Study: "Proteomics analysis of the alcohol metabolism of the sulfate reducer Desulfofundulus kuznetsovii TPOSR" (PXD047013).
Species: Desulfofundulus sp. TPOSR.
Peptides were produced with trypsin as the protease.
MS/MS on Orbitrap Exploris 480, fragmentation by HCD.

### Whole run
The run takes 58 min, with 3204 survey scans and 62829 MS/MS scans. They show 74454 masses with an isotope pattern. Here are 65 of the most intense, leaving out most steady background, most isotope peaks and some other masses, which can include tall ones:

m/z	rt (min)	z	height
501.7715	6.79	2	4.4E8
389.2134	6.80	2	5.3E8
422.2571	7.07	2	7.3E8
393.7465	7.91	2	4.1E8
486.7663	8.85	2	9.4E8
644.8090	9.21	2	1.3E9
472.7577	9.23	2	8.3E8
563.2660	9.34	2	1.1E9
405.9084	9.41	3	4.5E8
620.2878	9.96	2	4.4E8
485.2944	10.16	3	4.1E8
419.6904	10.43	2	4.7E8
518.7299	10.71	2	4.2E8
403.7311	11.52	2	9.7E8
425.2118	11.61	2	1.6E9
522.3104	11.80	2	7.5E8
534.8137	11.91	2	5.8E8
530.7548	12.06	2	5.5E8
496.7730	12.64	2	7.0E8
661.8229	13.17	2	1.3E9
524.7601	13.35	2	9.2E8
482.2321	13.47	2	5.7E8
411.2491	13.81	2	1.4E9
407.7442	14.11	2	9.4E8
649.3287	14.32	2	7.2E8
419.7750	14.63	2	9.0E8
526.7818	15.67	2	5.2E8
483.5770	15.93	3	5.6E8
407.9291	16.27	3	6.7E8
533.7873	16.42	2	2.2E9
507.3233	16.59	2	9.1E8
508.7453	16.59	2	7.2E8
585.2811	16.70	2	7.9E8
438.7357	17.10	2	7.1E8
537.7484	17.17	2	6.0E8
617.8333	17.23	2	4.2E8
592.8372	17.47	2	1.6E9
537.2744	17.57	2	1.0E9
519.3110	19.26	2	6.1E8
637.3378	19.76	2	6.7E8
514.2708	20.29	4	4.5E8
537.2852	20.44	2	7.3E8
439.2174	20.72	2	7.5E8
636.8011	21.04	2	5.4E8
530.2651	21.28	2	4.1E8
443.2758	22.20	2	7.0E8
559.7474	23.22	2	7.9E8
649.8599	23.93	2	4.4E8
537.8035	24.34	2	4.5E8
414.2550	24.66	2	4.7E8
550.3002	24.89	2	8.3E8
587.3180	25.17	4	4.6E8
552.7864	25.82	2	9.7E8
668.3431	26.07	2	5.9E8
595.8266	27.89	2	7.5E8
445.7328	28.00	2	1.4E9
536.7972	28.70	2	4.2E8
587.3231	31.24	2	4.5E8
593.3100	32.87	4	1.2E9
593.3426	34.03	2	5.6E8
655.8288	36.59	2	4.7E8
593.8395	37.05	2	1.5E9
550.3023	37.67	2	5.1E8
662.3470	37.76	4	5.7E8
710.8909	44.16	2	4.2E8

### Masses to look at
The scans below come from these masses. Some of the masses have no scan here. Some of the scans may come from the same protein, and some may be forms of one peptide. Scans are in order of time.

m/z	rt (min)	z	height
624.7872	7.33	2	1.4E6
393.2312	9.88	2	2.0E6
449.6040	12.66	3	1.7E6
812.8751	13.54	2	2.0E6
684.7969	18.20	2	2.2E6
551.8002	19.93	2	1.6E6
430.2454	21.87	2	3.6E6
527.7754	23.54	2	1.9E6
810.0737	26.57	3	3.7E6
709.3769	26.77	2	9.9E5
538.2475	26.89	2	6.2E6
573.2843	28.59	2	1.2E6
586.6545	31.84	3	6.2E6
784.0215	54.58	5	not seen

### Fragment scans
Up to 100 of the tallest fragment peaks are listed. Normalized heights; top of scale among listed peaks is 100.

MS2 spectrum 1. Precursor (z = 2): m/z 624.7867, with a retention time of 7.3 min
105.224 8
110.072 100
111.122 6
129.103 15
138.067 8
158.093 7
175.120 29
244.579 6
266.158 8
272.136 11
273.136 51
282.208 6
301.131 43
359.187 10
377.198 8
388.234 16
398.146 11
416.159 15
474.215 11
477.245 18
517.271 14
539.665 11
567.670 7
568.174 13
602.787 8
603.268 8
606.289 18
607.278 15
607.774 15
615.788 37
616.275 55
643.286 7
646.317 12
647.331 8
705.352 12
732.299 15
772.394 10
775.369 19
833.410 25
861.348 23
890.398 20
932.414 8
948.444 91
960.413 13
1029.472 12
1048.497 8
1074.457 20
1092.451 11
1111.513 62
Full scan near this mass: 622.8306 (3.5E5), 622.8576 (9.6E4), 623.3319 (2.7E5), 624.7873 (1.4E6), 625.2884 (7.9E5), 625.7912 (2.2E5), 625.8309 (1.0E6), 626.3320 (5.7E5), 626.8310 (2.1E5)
Candidates, best first:
1. HYDQVESTNR, 0.99
Protein: Bifunctional ligase/repressor BirA (birA, A0A1M6JX15, Desulfofundulus thermosubterraneus)
Fragment ions:
110.072  immonium H
158.093  y1-NH3
175.120  y1
272.136  y2-NH3
273.136  a2
301.131  b2
398.146  b3-H2O
416.159  b3
477.245  y4
606.289  y5
615.788  precursor-H2O++
616.275  precursor-NH3++
643.286  b5
705.352  y6
833.410  y7
932.414  a8
948.444  y8
960.413  b8
1074.457  b9
1111.513  y9

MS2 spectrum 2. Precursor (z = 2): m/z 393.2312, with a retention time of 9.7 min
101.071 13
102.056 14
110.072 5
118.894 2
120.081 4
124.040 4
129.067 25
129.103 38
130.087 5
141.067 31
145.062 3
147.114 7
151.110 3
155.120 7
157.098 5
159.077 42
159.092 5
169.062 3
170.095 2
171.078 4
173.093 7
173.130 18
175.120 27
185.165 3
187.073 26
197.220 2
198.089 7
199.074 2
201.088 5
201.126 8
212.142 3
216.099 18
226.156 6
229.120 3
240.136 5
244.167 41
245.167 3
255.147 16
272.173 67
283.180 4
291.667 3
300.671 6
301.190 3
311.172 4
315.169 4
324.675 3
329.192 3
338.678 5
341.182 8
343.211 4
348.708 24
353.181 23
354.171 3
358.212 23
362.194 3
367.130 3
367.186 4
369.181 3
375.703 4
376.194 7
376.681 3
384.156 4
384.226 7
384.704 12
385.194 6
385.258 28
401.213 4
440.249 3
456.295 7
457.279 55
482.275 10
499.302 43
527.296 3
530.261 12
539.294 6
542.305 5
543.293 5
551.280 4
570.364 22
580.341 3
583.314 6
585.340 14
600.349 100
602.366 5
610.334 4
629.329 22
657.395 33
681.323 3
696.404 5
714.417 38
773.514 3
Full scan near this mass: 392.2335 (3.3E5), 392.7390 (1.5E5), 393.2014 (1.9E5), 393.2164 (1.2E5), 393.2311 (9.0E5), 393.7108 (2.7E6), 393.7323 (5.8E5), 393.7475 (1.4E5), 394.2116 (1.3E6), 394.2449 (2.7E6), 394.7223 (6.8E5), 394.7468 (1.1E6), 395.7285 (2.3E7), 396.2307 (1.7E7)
Candidates, best first:
1. AGSLVNPK, 0.99
Protein: Cobalt-precorrin 4 C11-methyltransferase (SAMN02745219_00952, A0A1M6DL96, Desulfofundulus thermosubterraneus)
Fragment ions:
101.071  a2
129.067  b2
129.103  y1-H2O
130.087  y1-NH3
147.114  y1
198.089  b3-H2O
216.099  b3
226.156  y2-H2O
244.167  y2
311.172  b4-H2O
341.182  y3-NH3
348.708  y7-H2O++
358.212  y3
384.226  precursor-H2O++
440.249  y4-NH3
457.279  y4
570.364  y5
657.395  y6
696.404  y7-H2O
714.417  y7

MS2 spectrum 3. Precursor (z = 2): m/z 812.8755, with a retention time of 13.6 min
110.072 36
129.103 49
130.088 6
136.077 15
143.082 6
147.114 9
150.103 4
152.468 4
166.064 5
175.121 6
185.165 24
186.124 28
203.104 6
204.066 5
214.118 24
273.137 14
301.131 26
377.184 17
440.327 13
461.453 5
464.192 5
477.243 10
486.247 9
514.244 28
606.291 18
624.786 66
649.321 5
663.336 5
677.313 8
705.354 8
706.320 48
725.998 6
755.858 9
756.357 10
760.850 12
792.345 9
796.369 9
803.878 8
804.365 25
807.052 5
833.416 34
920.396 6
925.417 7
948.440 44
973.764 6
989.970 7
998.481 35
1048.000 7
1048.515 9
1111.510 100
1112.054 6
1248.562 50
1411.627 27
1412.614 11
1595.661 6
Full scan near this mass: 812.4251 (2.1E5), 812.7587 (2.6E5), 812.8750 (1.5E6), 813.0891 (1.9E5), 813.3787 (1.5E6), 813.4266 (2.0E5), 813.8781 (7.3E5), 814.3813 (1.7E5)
Compared with scan 1, this peptide measures about 376.18 Da heavier. Recurring here: scan 1's y1, y4, y5, y6, y7, y8 and y9. Shifted by that mass: that scan's b2 to 677.313 (b5 here), b3 to 792.345 (b6 here).
Candidates, best first:
1. NVYHYDQVESTNR, 0.99
Protein: Bifunctional ligase/repressor BirA (birA, A0A1M6JX15, Desulfofundulus thermosubterraneus)
Fragment ions:
110.072  immonium H
136.077  immonium Y
175.121  y1
186.124  a2
214.118  b2
273.137  int(YH-CO)
301.131  int(YH)
377.184  b3
464.192  int(YHY)
477.243  y4
486.247  a4
514.244  b4
606.291  y5
624.786  y10++
677.313  b5
705.354  y6
706.320  y11++
755.858  y12++
756.357  y12++ M+1
792.345  b6
803.878  precursor-H2O++
804.365  precursor-NH3++
833.416  y7
920.396  b7
948.440  y8
1111.510  y9
1248.562  y10
1411.627  y11

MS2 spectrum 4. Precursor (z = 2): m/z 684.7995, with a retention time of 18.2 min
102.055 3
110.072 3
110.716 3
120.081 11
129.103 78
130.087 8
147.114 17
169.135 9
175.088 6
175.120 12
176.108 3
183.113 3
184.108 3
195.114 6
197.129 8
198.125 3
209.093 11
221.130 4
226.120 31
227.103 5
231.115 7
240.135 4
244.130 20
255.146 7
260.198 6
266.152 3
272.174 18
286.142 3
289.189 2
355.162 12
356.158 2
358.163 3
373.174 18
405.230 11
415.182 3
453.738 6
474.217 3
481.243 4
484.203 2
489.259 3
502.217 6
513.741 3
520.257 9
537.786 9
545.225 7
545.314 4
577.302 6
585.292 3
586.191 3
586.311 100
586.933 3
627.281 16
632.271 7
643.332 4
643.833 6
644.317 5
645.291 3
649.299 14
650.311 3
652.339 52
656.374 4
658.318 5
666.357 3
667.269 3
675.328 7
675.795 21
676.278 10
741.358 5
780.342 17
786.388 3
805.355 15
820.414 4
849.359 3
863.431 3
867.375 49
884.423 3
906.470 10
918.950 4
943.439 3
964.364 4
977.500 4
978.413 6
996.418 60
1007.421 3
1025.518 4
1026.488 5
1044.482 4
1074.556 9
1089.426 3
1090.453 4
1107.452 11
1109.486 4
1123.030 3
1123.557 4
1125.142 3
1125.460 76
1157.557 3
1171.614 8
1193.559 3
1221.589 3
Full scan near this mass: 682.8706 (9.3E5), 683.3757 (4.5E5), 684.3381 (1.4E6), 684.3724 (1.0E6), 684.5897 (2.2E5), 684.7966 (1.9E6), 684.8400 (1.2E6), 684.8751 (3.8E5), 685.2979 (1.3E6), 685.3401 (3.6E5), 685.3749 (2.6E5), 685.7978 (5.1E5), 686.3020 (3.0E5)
Candidates, best first:
1. DKEESMEDMVR, 0.99
Protein: Uncharacterized protein, MTH1187 family (SAMN02745219_03178, A0A1M6LKZ8, Desulfofundulus thermosubterraneus)
Fragment ions:
102.055  immonium E
175.120  y1
226.120  b2-H2O
227.103  b2-NH3
231.115  int(MV)
244.130  b2
355.162  b3-H2O
373.174  b3
405.230  y3
484.203  b4-H2O
502.217  b4
520.257  y4
627.281  y10++
632.271  y5-NH3
649.299  y5
675.795  precursor-H2O++
676.278  precursor-NH3++
780.342  y6
849.359  y7-H2O
867.375  y7
964.364  b8
978.413  y8-H2O
996.418  y8
1107.452  y9-H2O
1125.460  y9

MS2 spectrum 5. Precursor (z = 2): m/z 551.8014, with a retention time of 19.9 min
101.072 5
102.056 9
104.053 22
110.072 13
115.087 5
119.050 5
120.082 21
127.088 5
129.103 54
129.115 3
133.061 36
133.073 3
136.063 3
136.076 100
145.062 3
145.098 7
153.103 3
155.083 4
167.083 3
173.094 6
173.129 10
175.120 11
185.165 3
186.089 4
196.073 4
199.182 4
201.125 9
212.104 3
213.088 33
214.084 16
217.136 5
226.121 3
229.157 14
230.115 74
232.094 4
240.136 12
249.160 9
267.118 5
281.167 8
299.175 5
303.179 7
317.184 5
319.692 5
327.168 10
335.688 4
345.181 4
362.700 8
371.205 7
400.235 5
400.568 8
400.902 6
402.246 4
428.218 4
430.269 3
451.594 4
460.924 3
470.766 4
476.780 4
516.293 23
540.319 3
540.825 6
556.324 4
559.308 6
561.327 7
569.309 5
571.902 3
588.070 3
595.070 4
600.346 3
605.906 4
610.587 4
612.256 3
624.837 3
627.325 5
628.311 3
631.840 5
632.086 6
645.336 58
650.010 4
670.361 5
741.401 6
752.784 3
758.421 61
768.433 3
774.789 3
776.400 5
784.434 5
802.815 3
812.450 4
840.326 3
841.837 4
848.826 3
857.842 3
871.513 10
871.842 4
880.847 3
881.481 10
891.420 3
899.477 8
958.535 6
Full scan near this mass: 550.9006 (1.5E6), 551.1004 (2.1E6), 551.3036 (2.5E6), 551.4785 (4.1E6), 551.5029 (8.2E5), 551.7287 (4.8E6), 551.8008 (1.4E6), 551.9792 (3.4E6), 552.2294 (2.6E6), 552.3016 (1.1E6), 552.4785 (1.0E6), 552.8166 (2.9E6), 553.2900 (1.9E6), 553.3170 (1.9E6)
Candidates, best first:
1. GSSLLENVQR, 0.99
Protein: MobA-like NTP transferase domain-containing protein (SAMN02745219_00759, A0A1M6CUV4, Desulfofundulus thermosubterraneus)
Fragment ions:
101.072  immonium Q
102.056  immonium E
129.115  immonium R
145.062  b2
175.120  y1
214.084  b3-H2O
232.094  b3
303.179  y2
317.184  a4
327.168  b4-H2O
345.181  b4
371.205  y6-NH3++
402.246  y3
470.766  y8-H2O++
516.293  y4
627.325  y5-H2O
628.311  y5-NH3
645.336  y5
741.401  y6-NH3
758.421  y6
871.513  y7
958.535  y8

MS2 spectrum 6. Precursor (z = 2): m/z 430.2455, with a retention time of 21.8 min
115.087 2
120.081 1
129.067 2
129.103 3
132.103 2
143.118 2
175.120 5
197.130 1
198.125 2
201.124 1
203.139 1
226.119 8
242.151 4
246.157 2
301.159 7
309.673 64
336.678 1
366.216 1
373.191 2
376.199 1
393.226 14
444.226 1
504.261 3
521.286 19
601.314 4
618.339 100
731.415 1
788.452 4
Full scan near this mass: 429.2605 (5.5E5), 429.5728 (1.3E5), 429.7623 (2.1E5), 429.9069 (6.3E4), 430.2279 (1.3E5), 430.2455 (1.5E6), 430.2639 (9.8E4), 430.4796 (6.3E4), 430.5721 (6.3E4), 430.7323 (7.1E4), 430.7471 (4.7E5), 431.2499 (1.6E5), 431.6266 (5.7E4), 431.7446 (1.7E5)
Candidates, best first:
1. AGLPQFAR, 0.99
Protein: protein acetyllysine N-acetyltransferase (SAMN02745219_02950, A0A1M6KR03, Desulfofundulus thermosubterraneus)
Fragment ions:
120.081  immonium F
129.067  b2
175.120  y1
198.125  int(PQ-CO)
226.119  int(PQ)
242.151  b3
246.157  y2
301.159  y5-NH3++
309.673  y5++
366.216  y6++
373.191  int(PQF)
376.199  y3-NH3
393.226  y3
444.226  int(PQFA)
504.261  y4-NH3
521.286  y4
601.314  y5-NH3
618.339  y5
788.452  y7

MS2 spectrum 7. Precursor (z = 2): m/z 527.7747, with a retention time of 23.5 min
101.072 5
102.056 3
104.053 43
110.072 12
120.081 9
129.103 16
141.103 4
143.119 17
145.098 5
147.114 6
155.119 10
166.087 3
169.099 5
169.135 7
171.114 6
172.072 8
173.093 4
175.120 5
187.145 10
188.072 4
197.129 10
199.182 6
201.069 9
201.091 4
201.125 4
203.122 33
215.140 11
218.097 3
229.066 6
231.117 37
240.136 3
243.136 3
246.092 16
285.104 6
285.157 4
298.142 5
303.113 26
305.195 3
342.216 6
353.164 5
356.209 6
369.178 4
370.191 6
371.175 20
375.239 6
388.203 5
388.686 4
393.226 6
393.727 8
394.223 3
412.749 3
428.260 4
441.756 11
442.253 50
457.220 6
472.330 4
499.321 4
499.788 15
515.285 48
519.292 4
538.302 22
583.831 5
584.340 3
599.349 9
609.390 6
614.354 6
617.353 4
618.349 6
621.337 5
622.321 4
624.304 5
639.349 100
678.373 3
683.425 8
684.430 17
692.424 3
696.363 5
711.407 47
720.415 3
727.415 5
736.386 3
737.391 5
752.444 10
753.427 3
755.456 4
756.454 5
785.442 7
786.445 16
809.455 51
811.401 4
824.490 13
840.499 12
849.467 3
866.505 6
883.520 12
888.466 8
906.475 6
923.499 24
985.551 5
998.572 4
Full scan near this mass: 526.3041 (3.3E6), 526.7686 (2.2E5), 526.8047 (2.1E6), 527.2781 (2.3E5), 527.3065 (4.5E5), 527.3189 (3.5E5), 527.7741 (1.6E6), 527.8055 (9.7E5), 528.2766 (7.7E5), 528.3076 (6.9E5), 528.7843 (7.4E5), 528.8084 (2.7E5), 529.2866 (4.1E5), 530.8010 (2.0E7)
Candidates, best first:
1. MNGITYSRL, 0.99
Protein: Large ribosomal subunit protein bL20 (rplT, A0A1M6F744, Desulfofundulus thermosubterraneus)
Fragment ions:
104.053  immonium M
218.097  a2
229.066  b2-NH3
246.092  b2
285.104  b3-H2O
285.157  int(NGI)
303.113  b3
375.239  y3
538.302  y4
621.337  y5-H2O
622.321  y5-NH3
639.349  y5
809.455  y7
906.475  y8-NH3
923.499  y8

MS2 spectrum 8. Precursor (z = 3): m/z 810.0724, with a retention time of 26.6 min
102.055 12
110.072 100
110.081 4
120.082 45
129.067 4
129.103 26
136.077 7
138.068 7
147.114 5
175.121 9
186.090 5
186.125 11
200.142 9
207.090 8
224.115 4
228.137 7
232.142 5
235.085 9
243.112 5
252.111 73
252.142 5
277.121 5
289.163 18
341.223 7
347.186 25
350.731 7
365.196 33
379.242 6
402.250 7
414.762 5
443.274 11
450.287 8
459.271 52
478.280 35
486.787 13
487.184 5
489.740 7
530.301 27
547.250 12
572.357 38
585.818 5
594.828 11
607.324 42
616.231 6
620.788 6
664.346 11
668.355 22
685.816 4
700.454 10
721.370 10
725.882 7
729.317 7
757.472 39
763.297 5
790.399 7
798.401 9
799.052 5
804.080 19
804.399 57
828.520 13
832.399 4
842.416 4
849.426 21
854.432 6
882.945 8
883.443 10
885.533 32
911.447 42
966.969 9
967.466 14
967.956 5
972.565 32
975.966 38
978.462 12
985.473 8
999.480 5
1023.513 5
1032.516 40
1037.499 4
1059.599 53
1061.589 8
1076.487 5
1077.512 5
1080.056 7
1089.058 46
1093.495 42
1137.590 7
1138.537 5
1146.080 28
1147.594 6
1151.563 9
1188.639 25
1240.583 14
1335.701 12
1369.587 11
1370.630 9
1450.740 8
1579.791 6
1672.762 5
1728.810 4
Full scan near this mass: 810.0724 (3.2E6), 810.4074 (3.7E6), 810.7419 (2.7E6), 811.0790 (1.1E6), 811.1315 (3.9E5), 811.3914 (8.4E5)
Candidates, best first:
1. HNLLEGGQEDFESSGAGKIGLGGR, 0.99
Protein: Keratin, type I cytoskeletal 9 (KRT9, P35527, Homo sapiens) (or a close relative), a common contaminant
Fragment ions:
102.055  immonium E
110.072  immonium H
120.082  immonium F
129.067  int(GA)
175.121  y1
186.090  int(GQ)
186.125  int(GK)
200.142  int(NL-CO)
224.115  a2
228.137  int(NL)
232.142  y2
235.085  b2-NH3
243.112  int(GGQ)
252.111  b2
277.121  int(FE)
289.163  y3
341.223  int(NLL)
347.186  b3-H2O
350.731  y7++
365.196  b3
379.242  y8++
402.250  y4
414.762  y9++
443.274  y10++
450.287  a4
459.271  y5
478.280  b4
486.787  y11++
489.740  b9++
530.301  y12++
547.250  b10++
572.357  y6
585.818  y13-H2O++
594.828  y13++
607.324  b5
620.788  b11++
664.346  b6
668.355  y14++
700.454  y7
721.370  b7
725.882  y15++
757.472  y8
790.399  y16++
804.080  precursor-H2O+++
804.399  precursor-NH3+++
828.520  y9
832.399  b8-NH3
849.426  b8
854.432  y17++
882.945  y18++
883.443  y18++ M+1
885.533  y10
911.447  y19++
966.969  y20-H2O++
967.466  y20-NH3++
972.565  y11
975.966  y20++
978.462  b9
985.473  b19++
1023.513  y21-H2O++
1032.516  y21++
1059.599  y12
1076.487  b10-NH3
1080.056  y22-H2O++
1089.058  y22++
1093.495  b10
1146.080  y23++
1188.639  y13
1240.583  b11
1335.701  y14
1369.587  b12
1450.740  y15
1579.791  y16

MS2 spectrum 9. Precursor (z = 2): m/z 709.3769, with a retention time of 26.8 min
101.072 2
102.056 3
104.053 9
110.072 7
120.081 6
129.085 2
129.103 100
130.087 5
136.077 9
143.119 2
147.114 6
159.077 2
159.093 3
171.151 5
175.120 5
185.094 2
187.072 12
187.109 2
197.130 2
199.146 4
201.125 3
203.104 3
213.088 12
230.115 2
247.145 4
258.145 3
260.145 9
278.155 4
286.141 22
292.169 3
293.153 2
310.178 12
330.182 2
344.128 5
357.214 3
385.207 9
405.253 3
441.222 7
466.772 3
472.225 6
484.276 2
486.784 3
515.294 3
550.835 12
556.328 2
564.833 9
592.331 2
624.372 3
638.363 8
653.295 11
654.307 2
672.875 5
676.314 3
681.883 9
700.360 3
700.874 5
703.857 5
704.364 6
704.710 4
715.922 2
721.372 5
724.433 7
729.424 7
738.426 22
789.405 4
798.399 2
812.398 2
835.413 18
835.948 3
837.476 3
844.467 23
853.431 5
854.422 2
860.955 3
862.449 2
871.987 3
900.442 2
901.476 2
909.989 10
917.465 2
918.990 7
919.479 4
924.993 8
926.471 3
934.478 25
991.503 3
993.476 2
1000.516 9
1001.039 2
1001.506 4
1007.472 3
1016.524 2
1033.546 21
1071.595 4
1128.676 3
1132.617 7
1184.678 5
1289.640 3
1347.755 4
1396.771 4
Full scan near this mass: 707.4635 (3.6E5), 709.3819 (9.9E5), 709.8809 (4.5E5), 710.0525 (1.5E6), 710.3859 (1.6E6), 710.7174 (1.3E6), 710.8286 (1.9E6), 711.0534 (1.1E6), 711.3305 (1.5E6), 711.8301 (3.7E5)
Candidates, best first:
1. GEVVVVNENFGVR, 0.99
Protein: Flagellar motor switch protein FliN/FliY (SAMN02745219_01557, A0A1M6FUP9, Desulfofundulus thermosubterraneus)
Fragment ions:
102.056  immonium E
120.081  immonium F
159.077  a2
175.120  y1
187.072  b2
258.145  a3
286.141  b3
357.214  a4
385.207  b4
484.276  b5
592.331  y5
700.874  precursor-NH3++
721.372  y6
835.413  y7
917.465  y8-NH3
934.478  y8
1016.524  y9-NH3
1033.546  y9
1132.617  y10

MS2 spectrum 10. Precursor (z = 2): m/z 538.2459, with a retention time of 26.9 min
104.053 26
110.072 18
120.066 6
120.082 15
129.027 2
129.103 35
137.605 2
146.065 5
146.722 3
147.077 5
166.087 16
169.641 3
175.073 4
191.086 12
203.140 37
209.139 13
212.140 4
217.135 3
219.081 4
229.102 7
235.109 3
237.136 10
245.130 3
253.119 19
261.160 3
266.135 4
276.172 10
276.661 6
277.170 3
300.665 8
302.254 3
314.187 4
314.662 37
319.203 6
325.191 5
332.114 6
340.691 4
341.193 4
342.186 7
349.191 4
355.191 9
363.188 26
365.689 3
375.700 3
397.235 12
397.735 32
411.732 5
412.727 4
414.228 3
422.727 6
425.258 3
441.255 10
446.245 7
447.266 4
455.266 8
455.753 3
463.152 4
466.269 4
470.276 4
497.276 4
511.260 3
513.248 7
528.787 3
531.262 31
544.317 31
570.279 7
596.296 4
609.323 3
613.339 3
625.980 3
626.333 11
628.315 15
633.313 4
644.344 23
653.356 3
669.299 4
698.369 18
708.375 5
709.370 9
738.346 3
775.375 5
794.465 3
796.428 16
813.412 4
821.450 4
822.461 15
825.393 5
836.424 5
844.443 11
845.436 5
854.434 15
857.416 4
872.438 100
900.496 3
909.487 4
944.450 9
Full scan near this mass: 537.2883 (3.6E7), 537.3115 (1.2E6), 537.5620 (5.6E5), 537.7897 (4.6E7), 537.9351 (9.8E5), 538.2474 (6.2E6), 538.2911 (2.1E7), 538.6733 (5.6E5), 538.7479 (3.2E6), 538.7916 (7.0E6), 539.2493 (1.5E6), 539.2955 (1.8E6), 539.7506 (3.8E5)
Candidates, best first:
1. MSEDFFKAT, 0.75
2. something unlisted, 0.25
Protein: protein acetyllysine N-acetyltransferase (SAMN02745219_02950, A0A1M6KR03, Desulfofundulus thermosubterraneus), if the peptide is right
Fragment ions:
104.053  immonium M
120.066  y1
120.082  immonium F
191.086  a2
219.081  b2
319.203  y3
463.152  b4
466.269  y4
613.339  y5
857.416  y7
944.450  y8

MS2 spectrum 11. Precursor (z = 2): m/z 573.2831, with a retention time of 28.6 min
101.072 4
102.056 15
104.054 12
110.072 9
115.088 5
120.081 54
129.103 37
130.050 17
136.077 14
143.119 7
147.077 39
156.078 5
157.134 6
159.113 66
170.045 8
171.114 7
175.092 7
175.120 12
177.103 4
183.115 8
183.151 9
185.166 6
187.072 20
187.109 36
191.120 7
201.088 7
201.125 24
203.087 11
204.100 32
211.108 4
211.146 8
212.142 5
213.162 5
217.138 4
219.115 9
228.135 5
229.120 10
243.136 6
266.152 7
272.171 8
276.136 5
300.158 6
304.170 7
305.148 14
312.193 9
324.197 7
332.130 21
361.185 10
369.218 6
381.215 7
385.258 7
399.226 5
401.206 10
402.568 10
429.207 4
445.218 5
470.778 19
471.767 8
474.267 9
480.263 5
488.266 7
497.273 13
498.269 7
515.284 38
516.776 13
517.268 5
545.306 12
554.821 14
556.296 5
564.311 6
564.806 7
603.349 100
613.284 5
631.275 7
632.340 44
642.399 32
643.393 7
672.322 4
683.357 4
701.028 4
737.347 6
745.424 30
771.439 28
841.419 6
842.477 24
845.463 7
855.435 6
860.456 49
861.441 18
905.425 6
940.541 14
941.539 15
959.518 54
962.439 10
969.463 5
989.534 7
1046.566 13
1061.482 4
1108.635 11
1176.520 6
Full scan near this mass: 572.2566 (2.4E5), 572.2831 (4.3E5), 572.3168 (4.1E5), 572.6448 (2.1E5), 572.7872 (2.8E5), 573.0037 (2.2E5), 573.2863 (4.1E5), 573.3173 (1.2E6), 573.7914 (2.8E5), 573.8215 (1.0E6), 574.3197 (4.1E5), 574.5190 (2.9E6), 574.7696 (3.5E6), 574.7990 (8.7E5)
Candidates, best first:
1. MAELGEPLTGQ, 0.99
Protein: protein acetyllysine N-acetyltransferase (SAMN02745219_02950, A0A1M6KR03, Desulfofundulus thermosubterraneus)
Fragment ions:
101.072  immonium Q
102.056  immonium E
104.054  immonium M
130.050  y1-NH3
147.077  y1
175.092  a2
187.072  y2-NH3
203.087  b2
204.100  y2
305.148  y3
332.130  b3
401.206  y4-NH3
445.218  b4
497.273  y5-H2O
515.284  y5
631.275  b6
841.419  b8

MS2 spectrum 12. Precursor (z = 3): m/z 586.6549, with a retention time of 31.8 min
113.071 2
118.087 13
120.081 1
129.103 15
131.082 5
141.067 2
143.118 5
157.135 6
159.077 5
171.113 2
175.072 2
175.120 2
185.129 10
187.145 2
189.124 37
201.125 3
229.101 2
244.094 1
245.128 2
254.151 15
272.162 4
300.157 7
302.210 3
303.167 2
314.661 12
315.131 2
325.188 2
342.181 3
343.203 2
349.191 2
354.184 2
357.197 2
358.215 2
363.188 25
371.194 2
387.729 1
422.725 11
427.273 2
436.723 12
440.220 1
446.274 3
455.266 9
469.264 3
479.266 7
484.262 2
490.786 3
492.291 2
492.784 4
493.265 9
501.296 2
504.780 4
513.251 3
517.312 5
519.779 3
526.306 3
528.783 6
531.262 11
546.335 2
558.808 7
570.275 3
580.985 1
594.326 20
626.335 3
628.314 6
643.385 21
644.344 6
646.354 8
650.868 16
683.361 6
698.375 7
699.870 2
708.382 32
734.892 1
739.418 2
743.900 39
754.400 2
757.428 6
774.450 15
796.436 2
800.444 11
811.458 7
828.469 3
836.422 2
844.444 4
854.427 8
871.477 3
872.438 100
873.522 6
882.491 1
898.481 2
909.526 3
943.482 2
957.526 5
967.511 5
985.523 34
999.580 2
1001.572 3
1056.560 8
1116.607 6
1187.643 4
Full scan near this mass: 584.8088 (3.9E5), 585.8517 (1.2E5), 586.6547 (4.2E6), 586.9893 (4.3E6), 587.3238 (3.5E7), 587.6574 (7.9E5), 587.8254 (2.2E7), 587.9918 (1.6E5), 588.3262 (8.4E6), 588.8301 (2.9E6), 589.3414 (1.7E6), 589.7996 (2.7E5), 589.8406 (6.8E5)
Candidates, best first:
1. GTLADIADQVKEAGITR, 0.99
Protein: Cobalt-precorrin 4 C11-methyltransferase (SAMN02745219_00952, A0A1M6DL96, Desulfofundulus thermosubterraneus)
Fragment ions:
131.082  a2
141.067  b2-H2O
159.077  b2
175.120  y1
254.151  b3-H2O
272.162  b3
300.157  int(LAD)
315.131  int(ADQ)
325.188  b4-H2O
343.203  b4
371.194  int(ADIA)
387.729  y7++
440.220  b5-H2O
446.274  y4
492.291  y9-H2O++
492.784  y9-NH3++
501.296  y9++
517.312  y5
558.808  y10++
594.326  y11++
646.354  y6
650.868  y12++
699.870  y13-NH3++
708.382  y13++
734.892  y14-H2O++
743.900  y14++
757.428  y7-NH3
774.450  y7
800.444  y15++
873.522  y8
1001.572  y9
1116.607  y10
1187.643  y11

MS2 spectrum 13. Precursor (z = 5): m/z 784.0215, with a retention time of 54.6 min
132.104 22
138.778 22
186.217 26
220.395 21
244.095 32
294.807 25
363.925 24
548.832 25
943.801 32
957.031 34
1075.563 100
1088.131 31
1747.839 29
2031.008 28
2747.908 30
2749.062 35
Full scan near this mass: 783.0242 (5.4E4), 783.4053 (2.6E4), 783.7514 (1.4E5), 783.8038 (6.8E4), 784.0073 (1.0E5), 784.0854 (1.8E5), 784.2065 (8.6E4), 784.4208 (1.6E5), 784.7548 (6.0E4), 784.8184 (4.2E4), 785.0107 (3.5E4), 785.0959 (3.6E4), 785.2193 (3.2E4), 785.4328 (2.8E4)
Candidates, best first: none found

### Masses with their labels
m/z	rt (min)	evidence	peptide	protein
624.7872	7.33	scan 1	HYDQVESTNR	birA
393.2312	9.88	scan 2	AGSLVNPK	Cobalt-precorrin 4 C11-methyltransferase (A0A1M6DL96)
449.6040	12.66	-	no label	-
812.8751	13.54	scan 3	NVYHYDQVESTNR	birA
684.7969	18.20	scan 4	DKEESMEDMVR	Uncharacterized protein, MTH1187 family (A0A1M6LKZ8)
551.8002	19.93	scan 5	GSSLLENVQR	MobA-like NTP transferase domain-containing protein (A0A1M6CUV4)
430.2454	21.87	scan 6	AGLPQFAR	protein acetyllysine N-acetyltransferase (A0A1M6KR03)
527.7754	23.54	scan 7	MNGITYSRL	rplT
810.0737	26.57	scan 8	HNLLEGGQEDFESSGAGKIGLGGR	KRT9 of Homo sapiens (or a close relative), a contaminant
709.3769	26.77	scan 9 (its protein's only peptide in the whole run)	GEVVVVNENFGVR	Flagellar motor switch protein FliN/FliY (A0A1M6FUP9) (rests on one peptide)
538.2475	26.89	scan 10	MSEDFFKAT (uncertain)	protein acetyllysine N-acetyltransferase (A0A1M6KR03), if the peptide is right
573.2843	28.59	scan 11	MAELGEPLTGQ	protein acetyllysine N-acetyltransferase (A0A1M6KR03)
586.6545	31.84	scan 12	GTLADIADQVKEAGITR	Cobalt-precorrin 4 C11-methyltransferase (A0A1M6DL96)
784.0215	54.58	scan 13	no label	-

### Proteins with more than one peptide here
- Scans 1 and 3: 2 peptides of Bifunctional ligase/repressor BirA (birA, A0A1M6JX15, Desulfofundulus thermosubterraneus). These scans cover residues 81-93 of its 324 residues.
- Scans 2 and 12: 2 peptides of Cobalt-precorrin 4 C11-methyltransferase (SAMN02745219_00952, A0A1M6DL96, Desulfofundulus thermosubterraneus). These scans cover residues 32-39 and 202-218 of its 251 residues.
- Scans 6 and 11: 2 peptides of protein acetyllysine N-acetyltransferase (SAMN02745219_02950, A0A1M6KR03, Desulfofundulus thermosubterraneus). These scans cover residues 160-167 and 199-209 of its 209 residues. Scan 10 may belong here too.